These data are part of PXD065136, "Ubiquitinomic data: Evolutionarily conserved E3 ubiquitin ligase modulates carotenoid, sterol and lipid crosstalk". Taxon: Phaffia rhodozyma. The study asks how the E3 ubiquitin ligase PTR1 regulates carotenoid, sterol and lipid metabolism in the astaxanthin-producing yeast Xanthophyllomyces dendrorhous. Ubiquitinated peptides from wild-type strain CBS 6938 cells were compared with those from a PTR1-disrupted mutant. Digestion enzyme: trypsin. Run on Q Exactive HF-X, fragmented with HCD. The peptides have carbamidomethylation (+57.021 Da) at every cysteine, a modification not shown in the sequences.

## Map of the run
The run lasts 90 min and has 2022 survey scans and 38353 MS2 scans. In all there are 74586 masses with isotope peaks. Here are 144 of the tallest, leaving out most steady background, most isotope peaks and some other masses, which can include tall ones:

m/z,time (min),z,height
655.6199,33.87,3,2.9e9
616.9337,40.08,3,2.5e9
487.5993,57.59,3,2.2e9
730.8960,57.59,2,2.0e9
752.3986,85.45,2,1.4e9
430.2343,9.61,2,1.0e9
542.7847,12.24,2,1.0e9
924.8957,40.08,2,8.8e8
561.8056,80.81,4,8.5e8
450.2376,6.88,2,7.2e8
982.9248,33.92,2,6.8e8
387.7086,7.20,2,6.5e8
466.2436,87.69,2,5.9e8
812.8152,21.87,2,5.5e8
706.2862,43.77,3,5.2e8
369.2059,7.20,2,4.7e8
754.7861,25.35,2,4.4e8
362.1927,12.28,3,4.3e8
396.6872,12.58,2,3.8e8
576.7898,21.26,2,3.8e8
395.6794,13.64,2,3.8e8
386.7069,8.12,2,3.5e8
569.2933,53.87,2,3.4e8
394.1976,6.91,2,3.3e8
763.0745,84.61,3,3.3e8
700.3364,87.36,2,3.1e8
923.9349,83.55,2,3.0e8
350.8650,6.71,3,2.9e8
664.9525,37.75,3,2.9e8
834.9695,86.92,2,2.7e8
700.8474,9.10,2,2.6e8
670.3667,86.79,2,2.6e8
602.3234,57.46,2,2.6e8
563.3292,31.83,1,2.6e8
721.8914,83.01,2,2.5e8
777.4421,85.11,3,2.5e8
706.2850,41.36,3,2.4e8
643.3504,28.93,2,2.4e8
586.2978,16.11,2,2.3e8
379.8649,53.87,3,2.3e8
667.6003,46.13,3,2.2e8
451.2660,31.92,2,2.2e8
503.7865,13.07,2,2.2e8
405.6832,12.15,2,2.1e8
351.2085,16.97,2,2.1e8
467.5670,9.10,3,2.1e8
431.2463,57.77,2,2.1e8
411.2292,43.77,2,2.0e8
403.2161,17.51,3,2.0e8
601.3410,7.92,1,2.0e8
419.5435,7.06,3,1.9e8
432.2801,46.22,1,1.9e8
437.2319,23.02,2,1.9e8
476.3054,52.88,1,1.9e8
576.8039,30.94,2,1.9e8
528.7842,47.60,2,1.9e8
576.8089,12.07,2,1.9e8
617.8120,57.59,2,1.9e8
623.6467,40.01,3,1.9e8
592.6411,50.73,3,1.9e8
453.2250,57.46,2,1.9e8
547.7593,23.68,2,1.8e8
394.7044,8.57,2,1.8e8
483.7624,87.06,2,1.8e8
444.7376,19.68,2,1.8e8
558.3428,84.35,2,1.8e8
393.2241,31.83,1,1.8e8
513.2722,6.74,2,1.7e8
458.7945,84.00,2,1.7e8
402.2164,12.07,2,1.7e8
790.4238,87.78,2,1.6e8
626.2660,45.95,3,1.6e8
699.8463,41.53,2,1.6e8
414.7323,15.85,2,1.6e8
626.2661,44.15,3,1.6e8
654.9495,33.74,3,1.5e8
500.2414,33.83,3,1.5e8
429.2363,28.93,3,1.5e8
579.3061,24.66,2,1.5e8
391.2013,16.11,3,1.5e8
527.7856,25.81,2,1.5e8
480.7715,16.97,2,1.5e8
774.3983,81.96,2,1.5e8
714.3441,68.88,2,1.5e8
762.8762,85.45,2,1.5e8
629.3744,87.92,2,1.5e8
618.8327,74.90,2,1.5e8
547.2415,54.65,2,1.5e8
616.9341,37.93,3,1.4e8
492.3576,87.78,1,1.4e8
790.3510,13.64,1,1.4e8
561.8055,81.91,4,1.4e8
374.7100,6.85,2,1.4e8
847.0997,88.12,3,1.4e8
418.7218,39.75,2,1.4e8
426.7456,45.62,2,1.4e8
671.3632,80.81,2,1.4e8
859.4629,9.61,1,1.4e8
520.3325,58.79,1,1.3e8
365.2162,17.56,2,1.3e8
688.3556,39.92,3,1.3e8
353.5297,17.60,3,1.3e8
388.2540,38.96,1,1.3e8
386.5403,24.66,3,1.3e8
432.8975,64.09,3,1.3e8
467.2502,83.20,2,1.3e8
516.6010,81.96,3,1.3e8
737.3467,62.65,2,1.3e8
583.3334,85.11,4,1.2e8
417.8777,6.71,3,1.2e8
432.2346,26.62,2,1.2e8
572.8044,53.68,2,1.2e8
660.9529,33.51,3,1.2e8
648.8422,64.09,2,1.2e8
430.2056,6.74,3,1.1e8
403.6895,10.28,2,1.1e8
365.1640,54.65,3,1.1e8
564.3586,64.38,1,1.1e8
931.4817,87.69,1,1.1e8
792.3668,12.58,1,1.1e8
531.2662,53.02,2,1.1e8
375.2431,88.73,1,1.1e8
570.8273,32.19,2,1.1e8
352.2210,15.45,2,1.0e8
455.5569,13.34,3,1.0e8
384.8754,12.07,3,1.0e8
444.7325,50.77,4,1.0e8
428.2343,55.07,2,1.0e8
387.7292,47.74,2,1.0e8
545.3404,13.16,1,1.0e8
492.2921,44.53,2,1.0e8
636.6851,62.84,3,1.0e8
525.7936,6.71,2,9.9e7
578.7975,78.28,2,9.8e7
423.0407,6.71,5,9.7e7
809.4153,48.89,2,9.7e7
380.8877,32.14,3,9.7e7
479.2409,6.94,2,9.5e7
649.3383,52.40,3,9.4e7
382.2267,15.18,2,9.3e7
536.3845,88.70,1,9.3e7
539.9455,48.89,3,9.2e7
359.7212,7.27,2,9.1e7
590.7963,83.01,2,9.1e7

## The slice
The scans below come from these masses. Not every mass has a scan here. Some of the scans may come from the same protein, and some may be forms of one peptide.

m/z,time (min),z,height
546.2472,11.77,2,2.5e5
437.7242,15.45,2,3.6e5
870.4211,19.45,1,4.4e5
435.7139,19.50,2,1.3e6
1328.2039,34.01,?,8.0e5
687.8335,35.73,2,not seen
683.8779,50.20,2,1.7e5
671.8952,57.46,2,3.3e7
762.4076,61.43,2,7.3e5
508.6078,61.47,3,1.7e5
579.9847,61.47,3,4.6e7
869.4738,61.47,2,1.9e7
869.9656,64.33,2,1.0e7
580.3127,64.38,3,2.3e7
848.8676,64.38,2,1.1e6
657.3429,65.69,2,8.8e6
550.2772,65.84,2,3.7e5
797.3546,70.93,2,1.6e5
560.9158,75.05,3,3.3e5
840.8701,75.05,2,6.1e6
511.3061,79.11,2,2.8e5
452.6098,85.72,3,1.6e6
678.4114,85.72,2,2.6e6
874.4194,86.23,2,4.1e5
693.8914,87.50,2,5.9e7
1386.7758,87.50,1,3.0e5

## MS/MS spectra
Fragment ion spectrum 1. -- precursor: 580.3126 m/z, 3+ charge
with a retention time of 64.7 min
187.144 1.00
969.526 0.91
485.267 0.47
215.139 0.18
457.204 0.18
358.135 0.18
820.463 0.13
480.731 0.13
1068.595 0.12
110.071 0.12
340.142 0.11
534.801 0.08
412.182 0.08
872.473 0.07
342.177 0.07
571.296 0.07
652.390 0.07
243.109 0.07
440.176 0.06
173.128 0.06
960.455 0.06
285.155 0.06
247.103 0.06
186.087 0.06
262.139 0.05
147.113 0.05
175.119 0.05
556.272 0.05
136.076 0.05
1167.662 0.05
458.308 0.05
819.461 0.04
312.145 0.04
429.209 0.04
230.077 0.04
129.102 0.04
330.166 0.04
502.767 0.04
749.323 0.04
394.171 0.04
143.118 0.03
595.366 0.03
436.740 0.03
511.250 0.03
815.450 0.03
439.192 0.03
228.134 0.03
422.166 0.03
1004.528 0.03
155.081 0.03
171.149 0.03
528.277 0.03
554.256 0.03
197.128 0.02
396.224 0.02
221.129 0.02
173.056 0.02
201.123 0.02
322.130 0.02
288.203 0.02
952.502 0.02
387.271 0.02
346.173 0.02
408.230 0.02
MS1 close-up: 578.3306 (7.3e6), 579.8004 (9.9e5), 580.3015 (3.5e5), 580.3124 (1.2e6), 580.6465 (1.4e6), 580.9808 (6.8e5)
Ranked matches:
1. TLN[Deamidated]GGQVVPGYGHAVLR [98%]
Source protein: Citrate synthase (CIT1, A0A1C9UKZ3, Phaffia rhodozyma)
Peak annotations: 110.071 (imm. H) | 136.076 (imm. Y) | 155.081 (int. PG) | 173.056 (int. N[Deamidated]G) | 175.119 (y1) | 186.087 (int. GQ) | 187.144 (a2) | 197.128 (b2-H2O) | 215.139 (b2) | 228.134 (int. QV) | 230.077 (int. N[Deamidated]GG) | 243.109 (int. GGQ) | 285.155 (int. GQV) | 288.203 (y2) | 330.166 (b3) | 342.177 (int. GGQV) | 358.135 (int. N[Deamidated]GGQ) | 387.271 (y3) | 408.230 (y7²⁺) | 436.740 (y8²⁺) | 458.308 (y4) | 485.267 (y9²⁺) | 534.801 (y10²⁺) | 554.256 (b6-H2O) | 595.366 (y5) | 652.390 (y6) | 815.450 (y7) | 872.473 (y8) | 952.502 (y9-NH3) | 969.526 (y9) | 1068.595 (y10) | 1167.662 (y11)

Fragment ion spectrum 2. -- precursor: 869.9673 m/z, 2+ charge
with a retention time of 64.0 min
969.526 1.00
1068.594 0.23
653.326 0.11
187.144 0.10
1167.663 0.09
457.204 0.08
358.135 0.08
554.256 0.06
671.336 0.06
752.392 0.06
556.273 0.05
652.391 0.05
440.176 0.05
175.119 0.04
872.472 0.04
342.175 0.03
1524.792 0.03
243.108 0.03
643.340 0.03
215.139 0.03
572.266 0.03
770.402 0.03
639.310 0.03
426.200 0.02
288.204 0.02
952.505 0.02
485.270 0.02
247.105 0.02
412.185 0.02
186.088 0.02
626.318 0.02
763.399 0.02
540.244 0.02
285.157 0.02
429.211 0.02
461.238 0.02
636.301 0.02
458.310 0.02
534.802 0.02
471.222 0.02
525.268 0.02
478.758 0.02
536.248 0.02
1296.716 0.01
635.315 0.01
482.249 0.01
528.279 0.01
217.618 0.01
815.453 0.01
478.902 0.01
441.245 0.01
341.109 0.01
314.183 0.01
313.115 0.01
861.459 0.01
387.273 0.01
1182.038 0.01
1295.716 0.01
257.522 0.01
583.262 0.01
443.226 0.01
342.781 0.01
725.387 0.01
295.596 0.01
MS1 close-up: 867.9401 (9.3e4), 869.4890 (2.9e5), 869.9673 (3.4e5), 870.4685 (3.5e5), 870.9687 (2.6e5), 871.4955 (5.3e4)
Same neutral mass as scan 1, at another charge. The peaks in common include that scan's y6, y7, y8, y9, y9²⁺, y10, y10²⁺ and y11.
Ranked matches:
1. TLN[Deamidated]GGQVVPGYGHAVLR [60%]
2. TLNGGQ[Deamidated]VVPGYGHAVLR [35%]
Source protein: Citrate synthase (CIT1, A0A1C9UKZ3, Phaffia rhodozyma)
Peak annotations for the leading candidate: 175.119 (y1) | 186.088 (int. GQ) | 187.144 (a2) | 215.139 (b2) | 243.108 (int. GGQ) | 285.157 (int. GQV) | 288.204 (y2) | 342.175 (int. GGQV) | 358.135 (int. N[Deamidated]GGQ) | 387.273 (y3) | 426.200 (b5-H2O) | 458.310 (y4) | 485.270 (y9²⁺) | 534.802 (y10²⁺) | 554.256 (b6-H2O) | 572.266 (b6) | 583.262 (int. PGYGHA) | 643.340 (a7) | 652.391 (y6) | 653.326 (b7-H2O) | 671.336 (b7) | 752.392 (b8-H2O) | 770.402 (b8) | 815.453 (y7) | 861.459 (precursor-NH3²⁺) | 872.472 (y8) | 952.505 (y9-NH3) | 969.526 (y9) | 1068.594 (y10) | 1167.663 (y11) | 1295.716 (y12) | 1296.716 (y12 13C) | 1524.792 (y15)

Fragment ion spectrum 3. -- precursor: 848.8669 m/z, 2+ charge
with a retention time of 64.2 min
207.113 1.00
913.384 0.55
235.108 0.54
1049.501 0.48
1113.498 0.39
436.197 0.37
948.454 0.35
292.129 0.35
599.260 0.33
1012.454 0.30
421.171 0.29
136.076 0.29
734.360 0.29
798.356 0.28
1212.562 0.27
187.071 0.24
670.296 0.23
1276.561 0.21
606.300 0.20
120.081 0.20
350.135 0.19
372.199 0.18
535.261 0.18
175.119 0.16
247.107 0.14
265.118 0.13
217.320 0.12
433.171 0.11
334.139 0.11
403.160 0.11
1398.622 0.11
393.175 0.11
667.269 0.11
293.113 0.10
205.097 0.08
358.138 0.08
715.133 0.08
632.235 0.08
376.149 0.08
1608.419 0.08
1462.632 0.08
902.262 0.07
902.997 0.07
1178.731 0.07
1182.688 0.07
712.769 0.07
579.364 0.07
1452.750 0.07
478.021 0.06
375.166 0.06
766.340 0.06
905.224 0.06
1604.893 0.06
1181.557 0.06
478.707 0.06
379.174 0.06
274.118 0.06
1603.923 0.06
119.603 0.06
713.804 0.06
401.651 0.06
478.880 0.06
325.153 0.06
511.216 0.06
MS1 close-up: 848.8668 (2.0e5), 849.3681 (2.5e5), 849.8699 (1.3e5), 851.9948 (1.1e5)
Ranked matches:
1. SFGEYTVDQAYGGM[Oxidation]R [99%]
Source protein: Citrate synthase (CIT1, A0A1C9UKZ3, Phaffia rhodozyma)
Peak annotations: 120.081 (imm. F) | 136.076 (imm. Y) | 175.119 (y1) | 187.071 (int. GE) | 205.097 (int. FG) | 207.113 (a2) | 235.108 (b2) | 247.107 (int. YT-H2O) | 265.118 (int. YT) | 274.118 (b3-H2O) | 292.129 (b3) | 293.113 (int. EY) | 334.139 (int. FGE) | 350.135 (int. GEY) | 372.199 (y4-CH4SO) | 379.174 (y3) | 393.175 (a4) | 403.160 (b4-H2O) | 421.171 (b4) | 436.197 (y4) | 535.261 (y5-CH4SO) | 599.260 (y5) | 606.300 (y6-CH4SO) | 667.269 (b6-H2O) | 670.296 (y6) | 734.360 (y7-CH4SO) | 766.340 (b7-H2O) | 798.356 (y7) | 913.384 (y8) | 948.454 (y9-CH4SO) | 1012.454 (y9) | 1049.501 (y10-CH4SO) | 1113.498 (y10) | 1212.562 (y11-CH4SO) | 1276.561 (y11) | 1398.622 (y13-CH4SO) | 1462.632 (y13)

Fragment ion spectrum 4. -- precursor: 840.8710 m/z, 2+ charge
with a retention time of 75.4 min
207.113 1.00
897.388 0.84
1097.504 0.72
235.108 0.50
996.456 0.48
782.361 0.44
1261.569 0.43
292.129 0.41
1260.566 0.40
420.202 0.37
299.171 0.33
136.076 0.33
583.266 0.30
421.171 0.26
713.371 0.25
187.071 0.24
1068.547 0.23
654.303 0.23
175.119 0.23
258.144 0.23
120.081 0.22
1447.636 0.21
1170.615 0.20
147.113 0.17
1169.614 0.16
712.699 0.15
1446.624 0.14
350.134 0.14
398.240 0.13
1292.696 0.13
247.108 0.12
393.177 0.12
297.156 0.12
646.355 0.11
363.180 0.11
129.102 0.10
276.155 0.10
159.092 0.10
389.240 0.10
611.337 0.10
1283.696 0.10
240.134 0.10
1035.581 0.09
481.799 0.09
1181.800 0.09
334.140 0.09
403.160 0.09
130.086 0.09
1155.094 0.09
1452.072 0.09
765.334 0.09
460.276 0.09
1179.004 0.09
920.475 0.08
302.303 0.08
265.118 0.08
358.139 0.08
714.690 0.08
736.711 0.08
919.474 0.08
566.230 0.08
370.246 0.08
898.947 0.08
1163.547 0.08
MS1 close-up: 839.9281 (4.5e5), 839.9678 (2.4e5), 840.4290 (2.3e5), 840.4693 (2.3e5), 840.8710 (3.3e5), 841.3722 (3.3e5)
Compared with scan 3, this peptide measures about 15.99 Da lighter. Shared peaks include scan 3's b2, b3, b4 and y1. Moved by the same mass: scan 3's y3 to 363.180, y4 to 420.202, y5 to 583.266, y6 to 654.303, y7 to 782.361.
Ranked matches:
1. SFGEYTVDQAYGGMR [99%]
Source protein: Citrate synthase (CIT1, A0A1C9UKZ3, Phaffia rhodozyma)
Peak annotations: 120.081 (imm. F) | 136.076 (imm. Y) | 175.119 (y1) | 187.071 (int. GE) | 207.113 (a2) | 235.108 (b2) | 247.108 (int. YT-H2O) | 265.118 (int. YT) | 292.129 (b3) | 334.140 (int. FGE) | 350.134 (int. GEY) | 363.180 (y3) | 393.177 (a4) | 403.160 (b4-H2O) | 420.202 (y4) | 421.171 (b4) | 566.230 (b5-H2O) | 583.266 (y5) | 654.303 (y6) | 765.334 (y7-NH3) | 782.361 (y7) | 897.388 (y8) | 996.456 (y9) | 1097.504 (y10) | 1260.566 (y11) | 1261.569 (y11 13C) | 1446.624 (y13) | 1447.636 (y13 13C)
Apparently also in the isolation window: IGQVITHNAVWALEK (2+), giving 147.113 (y1) | 276.155 (y2) | 299.171 (b3) | 389.240 (y3) | 398.240 (b4) | 460.276 (y4) | 646.355 (y5)

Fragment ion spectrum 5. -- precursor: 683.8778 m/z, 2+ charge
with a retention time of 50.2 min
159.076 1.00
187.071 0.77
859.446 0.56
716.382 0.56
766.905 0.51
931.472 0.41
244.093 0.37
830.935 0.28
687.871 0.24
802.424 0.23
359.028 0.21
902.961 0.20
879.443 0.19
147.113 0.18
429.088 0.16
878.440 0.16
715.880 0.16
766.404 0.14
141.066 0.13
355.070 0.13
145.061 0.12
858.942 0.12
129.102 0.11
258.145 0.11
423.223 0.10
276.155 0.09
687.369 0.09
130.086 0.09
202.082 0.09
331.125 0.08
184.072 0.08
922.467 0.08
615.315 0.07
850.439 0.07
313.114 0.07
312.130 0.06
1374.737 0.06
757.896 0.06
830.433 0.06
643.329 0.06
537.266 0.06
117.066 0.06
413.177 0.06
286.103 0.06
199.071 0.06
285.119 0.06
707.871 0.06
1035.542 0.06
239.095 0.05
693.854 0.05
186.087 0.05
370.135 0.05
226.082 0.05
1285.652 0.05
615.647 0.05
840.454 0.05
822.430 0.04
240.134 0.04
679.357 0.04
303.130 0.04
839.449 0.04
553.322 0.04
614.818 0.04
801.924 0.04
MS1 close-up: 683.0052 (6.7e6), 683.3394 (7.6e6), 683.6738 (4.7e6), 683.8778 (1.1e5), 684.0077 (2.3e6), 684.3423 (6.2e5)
Ranked matches: no reliable match

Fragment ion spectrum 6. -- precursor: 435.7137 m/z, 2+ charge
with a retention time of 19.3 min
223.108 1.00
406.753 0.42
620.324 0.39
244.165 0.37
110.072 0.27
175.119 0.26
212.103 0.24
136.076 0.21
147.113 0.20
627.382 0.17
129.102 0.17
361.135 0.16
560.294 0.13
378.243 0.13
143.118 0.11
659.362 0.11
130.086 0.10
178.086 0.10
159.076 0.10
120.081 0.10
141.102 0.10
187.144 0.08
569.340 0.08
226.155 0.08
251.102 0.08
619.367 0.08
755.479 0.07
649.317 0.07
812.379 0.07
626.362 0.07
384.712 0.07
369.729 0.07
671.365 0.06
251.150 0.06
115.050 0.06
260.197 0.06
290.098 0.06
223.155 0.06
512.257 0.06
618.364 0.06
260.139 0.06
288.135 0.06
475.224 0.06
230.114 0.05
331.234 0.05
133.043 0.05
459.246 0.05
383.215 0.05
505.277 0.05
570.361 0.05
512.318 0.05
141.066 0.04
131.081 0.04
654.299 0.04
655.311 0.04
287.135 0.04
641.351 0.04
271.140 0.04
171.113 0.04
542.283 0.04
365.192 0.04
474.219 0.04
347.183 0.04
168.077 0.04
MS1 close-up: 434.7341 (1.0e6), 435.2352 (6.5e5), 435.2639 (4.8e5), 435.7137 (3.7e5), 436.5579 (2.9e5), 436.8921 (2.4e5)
Ranked matches:
1. SYSSDAIK [95%]
Source protein: Citrate synthase (CIT1, A0A1C9UKZ3, Phaffia rhodozyma)
Peak annotations: 129.102 (y1-H2O) | 130.086 (y1-NH3) | 136.076 (imm. Y) | 147.113 (y1) | 223.108 (a2) | 251.102 (b2) | 260.197 (y2) | 290.098 (int. SSD) | 331.234 (y3) | 361.135 (int. SSDA) | 620.324 (y6)

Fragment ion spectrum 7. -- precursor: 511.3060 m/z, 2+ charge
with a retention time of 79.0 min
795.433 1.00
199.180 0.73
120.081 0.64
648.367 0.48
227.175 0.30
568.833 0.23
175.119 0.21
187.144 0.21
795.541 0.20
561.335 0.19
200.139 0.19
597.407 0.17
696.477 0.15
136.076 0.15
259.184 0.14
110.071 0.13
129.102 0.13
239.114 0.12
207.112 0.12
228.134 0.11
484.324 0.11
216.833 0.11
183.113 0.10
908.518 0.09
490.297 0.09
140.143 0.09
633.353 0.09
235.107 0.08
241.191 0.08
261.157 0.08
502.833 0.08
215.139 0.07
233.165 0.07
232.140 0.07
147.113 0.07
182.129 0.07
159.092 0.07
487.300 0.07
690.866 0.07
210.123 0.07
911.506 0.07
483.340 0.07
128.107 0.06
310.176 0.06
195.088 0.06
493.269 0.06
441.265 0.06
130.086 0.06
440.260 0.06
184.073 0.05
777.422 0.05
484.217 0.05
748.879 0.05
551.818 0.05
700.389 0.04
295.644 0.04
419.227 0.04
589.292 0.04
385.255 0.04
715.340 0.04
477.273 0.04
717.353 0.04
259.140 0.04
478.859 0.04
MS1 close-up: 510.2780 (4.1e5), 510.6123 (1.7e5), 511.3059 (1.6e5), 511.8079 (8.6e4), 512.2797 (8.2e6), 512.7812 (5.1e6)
Ranked matches:
1. LLFSATLTR [99%]
Source protein: ATP-dependent RNA helicase (A0A0F7STX5, Phaffia rhodozyma)
Peak annotations: 120.081 (imm. F) | 175.119 (y1) | 187.144 (int. TL-CO) | 199.180 (a2) | 207.112 (int. FS-CO) | 215.139 (int. TL) | 227.175 (b2) | 233.165 (int. LF-CO) | 235.107 (int. FS) | 259.140 (y2-NH3) | 261.157 (int. LF) | 419.227 (int. LFSA) | 490.297 (y4) | 561.335 (y5) | 633.353 (b6) | 648.367 (y6) | 777.422 (y7-H2O) | 795.433 (y7) | 908.518 (y8)

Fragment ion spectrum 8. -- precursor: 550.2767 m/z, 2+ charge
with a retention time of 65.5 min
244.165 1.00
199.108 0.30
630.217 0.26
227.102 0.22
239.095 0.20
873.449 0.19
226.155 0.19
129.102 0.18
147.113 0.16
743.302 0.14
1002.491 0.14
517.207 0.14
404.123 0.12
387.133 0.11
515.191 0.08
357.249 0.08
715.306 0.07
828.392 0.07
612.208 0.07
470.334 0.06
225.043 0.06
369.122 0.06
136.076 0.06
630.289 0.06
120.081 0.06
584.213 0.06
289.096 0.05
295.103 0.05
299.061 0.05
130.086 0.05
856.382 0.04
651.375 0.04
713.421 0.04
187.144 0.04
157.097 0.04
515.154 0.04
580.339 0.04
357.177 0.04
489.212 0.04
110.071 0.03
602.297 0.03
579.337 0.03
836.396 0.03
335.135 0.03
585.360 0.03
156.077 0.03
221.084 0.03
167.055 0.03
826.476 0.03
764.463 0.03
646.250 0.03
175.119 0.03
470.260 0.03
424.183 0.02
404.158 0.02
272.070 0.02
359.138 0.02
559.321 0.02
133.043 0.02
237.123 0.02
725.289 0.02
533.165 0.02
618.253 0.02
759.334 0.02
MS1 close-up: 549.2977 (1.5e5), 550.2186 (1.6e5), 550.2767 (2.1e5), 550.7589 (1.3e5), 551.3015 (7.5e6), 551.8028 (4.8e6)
Ranked matches:
1. PECQDLLPK [99%]
Source protein: Citrate synthase (CIT1, A0A1C9UKZ3, Phaffia rhodozyma)
Peak annotations: 129.102 (y1-H2O) | 130.086 (y1-NH3) | 133.043 (imm. C(cam)) | 147.113 (y1) | 199.108 (a2) | 226.155 (y2-H2O) | 227.102 (b2) | 244.165 (y2) | 289.096 (int. CQ) | 357.177 (int. QDL) | 357.249 (y3) | 359.138 (a3) | 369.122 (b3-H2O) | 387.133 (b3) | 404.123 (int. CQD) | 470.260 (int. QDLL) | 470.334 (y4) | 515.191 (b4) | 517.207 (int. CQDL) | 533.165 (int. ECQD) | 585.360 (y5) | 612.208 (b5-H2O) | 630.217 (b5) | 713.421 (y6) | 715.306 (a6) | 725.289 (b6-H2O) | 743.302 (b6) | 828.392 (a7) | 856.382 (b7) | 873.449 (y7) | 1002.491 (y8)

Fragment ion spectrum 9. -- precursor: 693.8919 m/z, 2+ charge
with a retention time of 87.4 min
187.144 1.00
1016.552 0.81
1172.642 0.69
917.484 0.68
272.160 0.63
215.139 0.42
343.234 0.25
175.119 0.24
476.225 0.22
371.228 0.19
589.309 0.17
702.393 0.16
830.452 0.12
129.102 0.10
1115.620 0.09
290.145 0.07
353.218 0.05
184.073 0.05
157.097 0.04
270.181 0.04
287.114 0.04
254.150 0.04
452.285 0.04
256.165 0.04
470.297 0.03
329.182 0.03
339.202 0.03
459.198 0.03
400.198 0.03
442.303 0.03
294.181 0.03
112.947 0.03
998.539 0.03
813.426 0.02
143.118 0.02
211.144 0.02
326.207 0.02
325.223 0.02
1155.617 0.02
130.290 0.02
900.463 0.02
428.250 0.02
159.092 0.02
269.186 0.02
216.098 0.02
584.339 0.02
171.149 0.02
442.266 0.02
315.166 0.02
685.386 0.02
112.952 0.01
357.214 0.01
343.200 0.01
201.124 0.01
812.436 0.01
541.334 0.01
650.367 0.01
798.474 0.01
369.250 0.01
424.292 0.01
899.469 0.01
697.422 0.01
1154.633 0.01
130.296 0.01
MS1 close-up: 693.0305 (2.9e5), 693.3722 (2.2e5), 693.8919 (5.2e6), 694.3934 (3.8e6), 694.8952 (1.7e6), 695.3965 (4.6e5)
Ranked matches:
1. TLGVVSQLIWDR [99%]
Source protein: Citrate synthase (CIT1, A0A1C9UKZ3, Phaffia rhodozyma)
Peak annotations: 129.102 (int. GV-CO) | 157.097 (int. GV) | 159.092 (imm. W) | 175.119 (y1) | 187.144 (a2) | 215.139 (b2) | 216.098 (int. SQ) | 254.150 (b3-H2O) | 256.165 (int. GVV) | 270.181 (int. LGV) | 272.160 (b3) | 290.145 (y2) | 315.166 (int. VSQ) | 329.182 (int. SQL) | 343.200 (int. GVVS) | 343.234 (a4) | 353.218 (b4-H2O) | 369.250 (int. LGVV) | 371.228 (b4) | 428.250 (int. VSQL) | 442.266 (int. SQLI) | 442.303 (a5) | 452.285 (b5-H2O) | 459.198 (y3-NH3) | 470.297 (b5) | 476.225 (y3) | 589.309 (y4) | 685.386 (b7) | 702.393 (y5) | 798.474 (b8) | 812.436 (y6-H2O) | 813.426 (y6-NH3) | 830.452 (y6) | 899.469 (y7-H2O) | 900.463 (y7-NH3) | 917.484 (y7) | 998.539 (y8-H2O) | 1016.552 (y8) | 1115.620 (y9) | 1154.633 (y10-H2O) | 1155.617 (y10-NH3) | 1172.642 (y10)

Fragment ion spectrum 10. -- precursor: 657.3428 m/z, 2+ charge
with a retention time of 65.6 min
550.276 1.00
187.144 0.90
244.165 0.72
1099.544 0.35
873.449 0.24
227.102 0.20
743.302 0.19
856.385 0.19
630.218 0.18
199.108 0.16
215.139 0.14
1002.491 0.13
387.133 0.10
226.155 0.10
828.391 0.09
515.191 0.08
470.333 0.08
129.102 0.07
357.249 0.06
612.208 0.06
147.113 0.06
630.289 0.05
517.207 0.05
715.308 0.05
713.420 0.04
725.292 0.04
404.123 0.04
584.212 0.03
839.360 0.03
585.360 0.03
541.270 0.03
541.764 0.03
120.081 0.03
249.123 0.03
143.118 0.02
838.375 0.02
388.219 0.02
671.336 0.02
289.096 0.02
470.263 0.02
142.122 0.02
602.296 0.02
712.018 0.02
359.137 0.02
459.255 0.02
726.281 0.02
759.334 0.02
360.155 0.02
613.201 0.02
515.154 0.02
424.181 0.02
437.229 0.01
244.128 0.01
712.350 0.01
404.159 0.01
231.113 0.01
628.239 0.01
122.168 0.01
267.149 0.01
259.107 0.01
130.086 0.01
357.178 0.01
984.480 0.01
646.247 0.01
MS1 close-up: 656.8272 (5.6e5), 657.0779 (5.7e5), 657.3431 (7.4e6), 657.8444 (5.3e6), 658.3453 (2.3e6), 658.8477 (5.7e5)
Relative to scan 8, this peptide measures about 214.13 Da heavier. Recurring here: that scan's y1, y2, y3, y4, y5, y6, y7 and y8.
Ranked matches:
1. TIPECQDLLPK [99%]
Source protein: Citrate synthase (CIT1, A0A1C9UKZ3, Phaffia rhodozyma)
Peak annotations: 129.102 (y1-H2O) | 130.086 (y1-NH3) | 147.113 (y1) | 187.144 (a2) | 199.108 (int. PE-CO) | 215.139 (b2) | 226.155 (y2-H2O) | 227.102 (int. PE) | 244.165 (y2) | 289.096 (int. CQ) | 357.178 (int. QDL) | 357.249 (y3) | 387.133 (int. PEC) | 404.123 (int. CQD) | 437.229 (y7²⁺) | 470.263 (int. QDLL) | 470.333 (y4) | 515.191 (int. PECQ) | 517.207 (int. CQDL) | 541.270 (y9-H2O²⁺) | 541.764 (y9-NH3²⁺) | 550.276 (y9²⁺) | 585.360 (y5) | 630.218 (int. PECQD) | 713.420 (y6) | 743.302 (int. PECQDL) | 873.449 (y7) | 984.480 (y8-H2O) | 1002.491 (y8) | 1099.544 (y9)

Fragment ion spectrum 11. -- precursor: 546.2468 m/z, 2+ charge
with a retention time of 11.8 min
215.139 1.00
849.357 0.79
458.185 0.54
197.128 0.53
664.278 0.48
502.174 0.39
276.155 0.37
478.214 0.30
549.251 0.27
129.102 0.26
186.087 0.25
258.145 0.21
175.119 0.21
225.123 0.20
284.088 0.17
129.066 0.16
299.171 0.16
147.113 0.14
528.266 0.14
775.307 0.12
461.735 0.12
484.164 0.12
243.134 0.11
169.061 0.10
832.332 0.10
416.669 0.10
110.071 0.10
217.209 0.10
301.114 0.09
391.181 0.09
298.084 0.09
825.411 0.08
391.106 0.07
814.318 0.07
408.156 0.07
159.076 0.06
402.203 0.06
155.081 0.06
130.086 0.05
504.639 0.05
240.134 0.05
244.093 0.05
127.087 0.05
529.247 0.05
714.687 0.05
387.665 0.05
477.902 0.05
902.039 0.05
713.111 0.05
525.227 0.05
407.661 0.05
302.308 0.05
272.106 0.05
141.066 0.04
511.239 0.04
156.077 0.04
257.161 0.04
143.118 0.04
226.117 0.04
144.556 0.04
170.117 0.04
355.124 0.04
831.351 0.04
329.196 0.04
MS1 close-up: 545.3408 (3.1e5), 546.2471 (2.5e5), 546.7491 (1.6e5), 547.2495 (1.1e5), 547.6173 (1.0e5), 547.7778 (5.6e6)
Ranked matches:
1. EIGQDASDEK [99%]
Source protein: Citrate synthase (CIT1, A0A1C9UKZ3, Phaffia rhodozyma)
Peak annotations: 129.102 (y1-H2O) | 130.086 (y1-NH3) | 141.066 (int. AS-H2O) | 147.113 (y1) | 159.076 (int. AS) | 186.087 (int. GQ) | 215.139 (a2) | 225.123 (b2-H2O) | 243.134 (b2) | 244.093 (int. QD) | 258.145 (y2-H2O) | 276.155 (y2) | 299.171 (int. IGQ) | 301.114 (int. GQD) | 387.665 (y7-H2O²⁺) | 391.181 (y3) | 416.669 (y8-NH3²⁺) | 478.214 (y4) | 525.227 (b5-H2O) | 549.251 (y5) | 664.278 (y6) | 775.307 (y7-NH3) | 831.351 (y8-H2O) | 832.332 (y8-NH3) | 849.357 (y8)

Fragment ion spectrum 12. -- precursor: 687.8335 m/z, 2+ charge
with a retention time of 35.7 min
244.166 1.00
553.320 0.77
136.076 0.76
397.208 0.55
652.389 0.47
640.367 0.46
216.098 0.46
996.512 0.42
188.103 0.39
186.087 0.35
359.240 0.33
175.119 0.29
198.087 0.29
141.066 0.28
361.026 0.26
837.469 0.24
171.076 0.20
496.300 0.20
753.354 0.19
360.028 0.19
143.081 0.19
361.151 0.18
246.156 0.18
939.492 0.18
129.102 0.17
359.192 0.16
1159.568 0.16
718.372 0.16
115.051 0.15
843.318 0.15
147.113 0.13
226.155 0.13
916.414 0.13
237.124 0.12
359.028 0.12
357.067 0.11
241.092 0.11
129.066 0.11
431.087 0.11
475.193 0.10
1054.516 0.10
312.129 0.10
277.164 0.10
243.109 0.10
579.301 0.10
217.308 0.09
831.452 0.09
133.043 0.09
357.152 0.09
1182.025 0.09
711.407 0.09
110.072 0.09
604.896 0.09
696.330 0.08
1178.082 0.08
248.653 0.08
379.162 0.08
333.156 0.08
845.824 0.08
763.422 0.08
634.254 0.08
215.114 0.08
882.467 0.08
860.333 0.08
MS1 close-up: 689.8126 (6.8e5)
Ranked matches:
1. NTYGGGNAPAIDPK [99%]
Source protein: Citrate synthase (CIT1, A0A1C9UKZ3, Phaffia rhodozyma)
Peak annotations: 129.102 (y1-H2O) | 136.076 (imm. Y) | 147.113 (y1) | 188.103 (a2) | 198.087 (b2-H2O) | 216.098 (b2) | 226.155 (y2-H2O) | 243.109 (int. GNA) | 244.166 (y2) | 359.192 (y3) | 361.151 (b3-H2O) | 379.162 (b3) | 397.208 (int. PAID) | 475.193 (b5-H2O) | 640.367 (y6) | 711.407 (y7) | 882.467 (y9) | 939.492 (y10) | 996.512 (y11) | 1159.568 (y12)

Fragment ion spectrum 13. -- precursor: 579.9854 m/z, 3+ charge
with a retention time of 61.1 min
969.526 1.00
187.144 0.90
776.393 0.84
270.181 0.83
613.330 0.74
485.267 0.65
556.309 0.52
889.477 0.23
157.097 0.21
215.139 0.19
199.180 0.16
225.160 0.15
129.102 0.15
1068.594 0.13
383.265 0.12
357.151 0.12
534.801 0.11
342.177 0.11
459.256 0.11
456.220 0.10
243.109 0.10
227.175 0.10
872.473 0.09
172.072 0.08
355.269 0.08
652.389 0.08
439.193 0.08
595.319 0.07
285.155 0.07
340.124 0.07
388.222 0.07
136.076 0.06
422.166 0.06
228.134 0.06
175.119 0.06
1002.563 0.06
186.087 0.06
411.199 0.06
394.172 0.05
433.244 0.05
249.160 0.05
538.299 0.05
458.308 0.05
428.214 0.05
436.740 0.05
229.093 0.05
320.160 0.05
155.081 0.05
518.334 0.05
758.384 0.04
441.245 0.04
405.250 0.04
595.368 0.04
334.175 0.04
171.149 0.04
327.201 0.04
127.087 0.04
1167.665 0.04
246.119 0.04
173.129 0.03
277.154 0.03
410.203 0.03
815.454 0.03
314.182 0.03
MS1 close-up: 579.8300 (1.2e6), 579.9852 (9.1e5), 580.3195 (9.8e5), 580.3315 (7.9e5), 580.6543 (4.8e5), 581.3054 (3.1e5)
Relative to scan 1, the neutral mass is about 0.98 Da lighter. Recurring here: that scan's y7, y8, y8²⁺, y9, y9²⁺, y10, y10²⁺ and y11.
Ranked matches:
1. TLNGGQVVPGYGHAVLR [99%]
Source protein: Citrate synthase (CIT1, A0A1C9UKZ3, Phaffia rhodozyma)
Peak annotations: 136.076 (imm. Y) | 175.119 (y1) | 187.144 (a2) | 215.139 (b2) | 229.093 (int. NGG) | 243.109 (int. GGQ) | 285.155 (int. LNG) | 327.201 (int. QVV) | 342.177 (int. LNGG) | 357.151 (int. NGGQ) | 436.740 (y8²⁺) | 458.308 (y4) | 485.267 (y9²⁺) | 534.801 (y10²⁺) | 595.368 (y5) | 652.389 (y6) | 815.454 (y7) | 872.473 (y8) | 969.526 (y9) | 1068.594 (y10) | 1167.665 (y11)

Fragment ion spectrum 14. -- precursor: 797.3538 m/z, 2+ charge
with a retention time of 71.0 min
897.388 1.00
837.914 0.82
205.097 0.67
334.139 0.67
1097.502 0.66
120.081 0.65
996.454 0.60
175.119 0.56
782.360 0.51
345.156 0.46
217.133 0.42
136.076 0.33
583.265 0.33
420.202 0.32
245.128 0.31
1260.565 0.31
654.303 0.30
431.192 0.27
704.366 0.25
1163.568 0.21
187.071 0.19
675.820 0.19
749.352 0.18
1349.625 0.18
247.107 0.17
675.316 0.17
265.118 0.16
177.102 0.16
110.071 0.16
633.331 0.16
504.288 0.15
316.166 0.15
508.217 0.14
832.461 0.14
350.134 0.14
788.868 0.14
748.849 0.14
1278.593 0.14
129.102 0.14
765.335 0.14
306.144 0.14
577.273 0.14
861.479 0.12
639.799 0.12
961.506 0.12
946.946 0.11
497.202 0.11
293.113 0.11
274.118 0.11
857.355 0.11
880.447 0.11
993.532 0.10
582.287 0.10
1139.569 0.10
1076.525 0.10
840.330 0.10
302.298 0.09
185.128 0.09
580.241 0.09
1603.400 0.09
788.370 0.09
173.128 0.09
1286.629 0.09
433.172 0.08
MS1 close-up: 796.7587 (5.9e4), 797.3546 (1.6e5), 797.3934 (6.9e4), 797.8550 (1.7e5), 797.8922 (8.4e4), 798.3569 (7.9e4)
Against scan 4, the neutral mass is about 87.03 Da lighter. The peaks in common include scan 4's y4, y5, y6, y7, y8, y9, y10 and y11. Shifted by that mass: scan 4's b3 to 205.097 (b2 here), b4 to 334.139 (b3 here).
Ranked matches:
1. FGEYTVDQAYGGMR [99%]
Source protein: Citrate synthase (CIT1, A0A1C9UKZ3, Phaffia rhodozyma)
Peak annotations: 120.081 (imm. F) | 136.076 (imm. Y) | 175.119 (y1) | 177.102 (a2) | 187.071 (int. GE) | 205.097 (b2) | 247.107 (int. YT-H2O) | 265.118 (int. YT) | 293.113 (int. EY) | 306.144 (a3) | 334.139 (b3) | 350.134 (int. GEY) | 420.202 (y4) | 497.202 (b4) | 580.241 (b5-H2O) | 583.265 (y5) | 654.303 (y6) | 765.335 (y7-NH3) | 782.360 (y7) | 897.388 (y8) | 996.454 (y9) | 1097.502 (y10) | 1260.565 (y11)

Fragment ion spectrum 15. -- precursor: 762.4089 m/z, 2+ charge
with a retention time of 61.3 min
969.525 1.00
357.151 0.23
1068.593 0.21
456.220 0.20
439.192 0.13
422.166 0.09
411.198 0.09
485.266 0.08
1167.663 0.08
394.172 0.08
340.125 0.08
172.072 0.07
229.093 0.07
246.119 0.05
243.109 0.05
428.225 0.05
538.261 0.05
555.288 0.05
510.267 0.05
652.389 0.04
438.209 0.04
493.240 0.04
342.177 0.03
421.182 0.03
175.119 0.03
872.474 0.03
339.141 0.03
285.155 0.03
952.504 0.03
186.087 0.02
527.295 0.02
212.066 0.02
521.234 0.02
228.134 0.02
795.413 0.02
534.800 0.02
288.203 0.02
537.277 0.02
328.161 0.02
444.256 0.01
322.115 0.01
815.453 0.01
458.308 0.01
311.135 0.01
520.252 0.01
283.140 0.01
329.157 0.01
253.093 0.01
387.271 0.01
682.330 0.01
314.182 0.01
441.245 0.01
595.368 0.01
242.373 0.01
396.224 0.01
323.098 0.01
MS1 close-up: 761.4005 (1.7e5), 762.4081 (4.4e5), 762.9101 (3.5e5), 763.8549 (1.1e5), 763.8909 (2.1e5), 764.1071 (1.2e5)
Compared with scan 13, the neutral mass is about 214.13 Da lighter. Recurring here: that scan's y6, y7, y8, y9, y9²⁺, y10, y10²⁺ and y11.
Ranked matches:
1. NGGQVVPGYGHAVLR [99%]
Source protein: Citrate synthase (CIT1, A0A1C9UKZ3, Phaffia rhodozyma)
Peak annotations: 172.072 (b2) | 175.119 (y1) | 186.087 (int. GQ) | 212.066 (b3-NH3) | 228.134 (int. QV) | 229.093 (b3) | 243.109 (int. GGQ) | 285.155 (int. GQV) | 288.203 (y2) | 329.157 (a4) | 339.141 (b4-H2O) | 340.125 (b4-NH3) | 342.177 (int. GGQV) | 357.151 (b4) | 387.271 (y3) | 428.225 (y8-NH3²⁺) | 438.209 (b5-H2O) | 439.192 (b5-NH3) | 456.220 (b5) | 458.308 (y4) | 485.266 (y9²⁺) | 527.295 (a6) | 534.800 (y10²⁺) | 537.277 (b6-H2O) | 538.261 (b6-NH3) | 555.288 (b6) | 595.368 (y5) | 652.389 (y6) | 815.453 (y7) | 872.474 (y8) | 952.504 (y9-NH3) | 969.525 (y9) | 1068.593 (y10) | 1167.663 (y11)

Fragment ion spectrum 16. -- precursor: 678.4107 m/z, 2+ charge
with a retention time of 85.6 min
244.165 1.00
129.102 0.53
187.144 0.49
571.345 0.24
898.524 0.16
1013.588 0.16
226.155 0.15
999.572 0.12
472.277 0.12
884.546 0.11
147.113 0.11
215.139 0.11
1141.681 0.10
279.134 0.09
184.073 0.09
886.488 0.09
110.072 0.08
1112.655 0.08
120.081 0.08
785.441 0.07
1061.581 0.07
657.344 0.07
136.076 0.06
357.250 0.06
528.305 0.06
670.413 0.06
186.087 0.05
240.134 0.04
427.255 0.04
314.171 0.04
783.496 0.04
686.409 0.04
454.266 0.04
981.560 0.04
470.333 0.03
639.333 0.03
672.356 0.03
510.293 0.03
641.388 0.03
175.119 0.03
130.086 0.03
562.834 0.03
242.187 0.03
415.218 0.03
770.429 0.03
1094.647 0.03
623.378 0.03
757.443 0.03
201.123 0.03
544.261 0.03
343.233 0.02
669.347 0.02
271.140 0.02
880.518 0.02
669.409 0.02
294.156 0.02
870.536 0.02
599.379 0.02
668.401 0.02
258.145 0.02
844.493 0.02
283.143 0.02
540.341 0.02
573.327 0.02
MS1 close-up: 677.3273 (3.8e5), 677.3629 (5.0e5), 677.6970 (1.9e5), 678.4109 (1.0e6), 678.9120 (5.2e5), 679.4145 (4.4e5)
Ranked matches:
1. TLKETLAELIPK [99%]
Source protein: Citrate synthase (CIT1, A0A1C9UKZ3, Phaffia rhodozyma)
Peak annotations: 129.102 (y1-H2O) | 130.086 (y1-NH3) | 147.113 (y1) | 187.144 (a2) | 215.139 (b2) | 226.155 (y2-H2O) | 240.134 (int. KE-H2O) | 242.187 (int. LK) | 244.165 (y2) | 258.145 (int. KE) | 314.171 (int. LAE) | 343.233 (b3) | 357.250 (y3) | 415.218 (int. ETLA) | 427.255 (int. LAEL) | 454.266 (b4-H2O) | 470.333 (y4) | 472.277 (b4) | 562.834 (y10-NH3²⁺) | 571.345 (y10²⁺) | 573.327 (b5) | 599.379 (y5) | 668.401 (b6-H2O) | 669.409 (precursor-H2O²⁺) | 670.413 (y6) | 686.409 (b6) | 757.443 (b7) | 783.496 (y7) | 884.546 (y8) | 886.488 (b8) | 981.560 (b9-H2O) | 999.572 (b9) | 1013.588 (y9) | 1094.647 (b10-H2O) | 1112.655 (b10) | 1141.681 (y10)

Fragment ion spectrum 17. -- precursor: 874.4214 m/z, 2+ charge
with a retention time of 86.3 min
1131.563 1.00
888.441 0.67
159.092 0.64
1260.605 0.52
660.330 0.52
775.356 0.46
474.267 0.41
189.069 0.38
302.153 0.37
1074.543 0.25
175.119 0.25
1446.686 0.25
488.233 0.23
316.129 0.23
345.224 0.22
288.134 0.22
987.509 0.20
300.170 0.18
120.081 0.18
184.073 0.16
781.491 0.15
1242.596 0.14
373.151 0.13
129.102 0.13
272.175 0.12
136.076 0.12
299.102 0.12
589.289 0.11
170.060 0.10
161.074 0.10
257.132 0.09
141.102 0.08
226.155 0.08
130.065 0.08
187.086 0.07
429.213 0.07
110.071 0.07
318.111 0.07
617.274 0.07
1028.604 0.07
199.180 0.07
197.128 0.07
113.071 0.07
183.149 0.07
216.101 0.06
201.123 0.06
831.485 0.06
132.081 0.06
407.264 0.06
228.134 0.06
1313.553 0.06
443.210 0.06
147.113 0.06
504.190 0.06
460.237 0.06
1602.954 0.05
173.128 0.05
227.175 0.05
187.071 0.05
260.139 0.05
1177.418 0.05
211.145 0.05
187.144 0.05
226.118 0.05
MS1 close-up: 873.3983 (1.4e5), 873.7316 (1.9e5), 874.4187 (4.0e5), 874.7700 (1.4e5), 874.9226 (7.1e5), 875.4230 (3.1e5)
Ranked matches:
1. GMIWEGSVLDADEGIR [99%]
Source protein: Citrate synthase (CIT1, A0A1C9UKZ3, Phaffia rhodozyma)
Peak annotations: 159.092 (imm. W) | 161.074 (a2) | 175.119 (y1) | 187.071 (int. EG) | 189.069 (b2) | 272.175 (int. IW-CO) | 288.134 (int. WE-CO) | 300.170 (int. IW) | 302.153 (b3) | 316.129 (int. WE) | 345.224 (y3) | 373.151 (int. WEG) | 429.213 (int. IWE) | 460.237 (a4) | 474.267 (y4) | 488.233 (b4) | 589.289 (y5) | 617.274 (b5) | 660.330 (y6) | 775.356 (y7) | 888.441 (y8) | 987.509 (y9) | 1074.543 (y10) | 1131.563 (y11) | 1242.596 (y12-H2O) | 1260.605 (y12) | 1446.686 (y13)

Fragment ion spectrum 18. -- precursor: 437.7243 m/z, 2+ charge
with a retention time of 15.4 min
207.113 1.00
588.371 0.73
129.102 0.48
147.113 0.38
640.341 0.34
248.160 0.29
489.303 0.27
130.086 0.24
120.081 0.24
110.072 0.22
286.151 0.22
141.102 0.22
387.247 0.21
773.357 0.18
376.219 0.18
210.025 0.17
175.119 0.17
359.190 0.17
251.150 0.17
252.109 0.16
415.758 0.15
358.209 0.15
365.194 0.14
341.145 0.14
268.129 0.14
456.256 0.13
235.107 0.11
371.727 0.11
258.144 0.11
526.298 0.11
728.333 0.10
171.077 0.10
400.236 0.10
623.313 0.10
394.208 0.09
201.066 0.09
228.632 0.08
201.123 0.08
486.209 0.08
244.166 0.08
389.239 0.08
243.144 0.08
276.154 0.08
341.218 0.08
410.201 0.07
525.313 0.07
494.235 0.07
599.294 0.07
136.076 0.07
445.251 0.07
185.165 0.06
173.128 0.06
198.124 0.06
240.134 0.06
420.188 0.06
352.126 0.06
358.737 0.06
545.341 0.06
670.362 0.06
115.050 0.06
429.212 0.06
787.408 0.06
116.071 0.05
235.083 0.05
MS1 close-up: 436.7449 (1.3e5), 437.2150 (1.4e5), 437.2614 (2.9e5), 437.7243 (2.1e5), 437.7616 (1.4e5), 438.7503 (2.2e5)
Ranked matches:
1. SFNHLEK [99%]
Source protein: ATP-dependent RNA helicase (A0A0F7STX5, Phaffia rhodozyma)
Peak annotations: 110.072 (imm. H) | 120.081 (imm. F) | 129.102 (y1-H2O) | 130.086 (y1-NH3) | 147.113 (y1) | 207.113 (a2) | 235.107 (b2) | 258.144 (y2-H2O) | 276.154 (y2) | 365.194 (int. NHL) | 389.239 (y3) | 394.208 (y6²⁺) | 429.212 (precursor-NH3²⁺) | 486.209 (b4) | 494.235 (int. NHLE) | 526.298 (y4) | 599.294 (b5) | 623.313 (y5-NH3) | 640.341 (y5) | 728.333 (b6) | 787.408 (y6)

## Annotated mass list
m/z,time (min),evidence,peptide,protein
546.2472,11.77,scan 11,EIGQDASDEK,CIT1
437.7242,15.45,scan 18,SFNHLEK,ATP-dependent RNA helicase (A0A0F7STX5)
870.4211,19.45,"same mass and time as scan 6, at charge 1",SYSSDAIK,CIT1
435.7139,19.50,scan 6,SYSSDAIK,CIT1
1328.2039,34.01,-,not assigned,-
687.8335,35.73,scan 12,NTYGGGNAPAIDPK,CIT1
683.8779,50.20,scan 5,not assigned,-
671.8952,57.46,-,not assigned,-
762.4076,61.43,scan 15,NGGQVVPGYGHAVLR,CIT1
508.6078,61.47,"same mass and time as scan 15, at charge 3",NGGQVVPGYGHAVLR,CIT1
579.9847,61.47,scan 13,TLNGGQVVPGYGHAVLR,CIT1
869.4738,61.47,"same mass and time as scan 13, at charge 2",TLNGGQVVPGYGHAVLR,CIT1
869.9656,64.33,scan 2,TLN[Deamidated]GGQVVPGYGHAVLR (site uncertain),CIT1
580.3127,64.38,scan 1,TLN[Deamidated]GGQVVPGYGHAVLR,CIT1
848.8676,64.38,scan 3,SFGEYTVDQAYGGM[Oxidation]R,CIT1
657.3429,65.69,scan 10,TIPECQDLLPK,CIT1
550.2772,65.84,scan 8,PECQDLLPK,CIT1
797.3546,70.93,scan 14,FGEYTVDQAYGGMR,CIT1
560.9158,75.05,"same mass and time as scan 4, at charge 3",SFGEYTVDQAYGGMR,CIT1
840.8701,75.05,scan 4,SFGEYTVDQAYGGMR,CIT1
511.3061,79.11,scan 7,LLFSATLTR,ATP-dependent RNA helicase (A0A0F7STX5)
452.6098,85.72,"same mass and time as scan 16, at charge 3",TLKETLAELIPK,CIT1
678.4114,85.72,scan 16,TLKETLAELIPK,CIT1
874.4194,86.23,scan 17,GMIWEGSVLDADEGIR,CIT1
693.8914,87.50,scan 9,TLGVVSQLIWDR,CIT1
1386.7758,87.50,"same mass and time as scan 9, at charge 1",TLGVVSQLIWDR,CIT1

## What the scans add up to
- Scans 1, 2, 3, 4, 6, 8, 9, 10, 11, 12, 13, 14, 15, 16 and 17: 12 peptides of Citrate synthase (CIT1, A0A1C9UKZ3, Phaffia rhodozyma). These scans cover residues 29-40, 56-70, 74-89, 94-104, 216-229, 315-324, 332-348, 426-437 and 448-455 of its 461 residues.
- Scans 7 and 18: 2 peptides of ATP-dependent RNA helicase (A0A0F7STX5, Phaffia rhodozyma). These scans cover residues 560-568 and 769-775 of its 809 residues.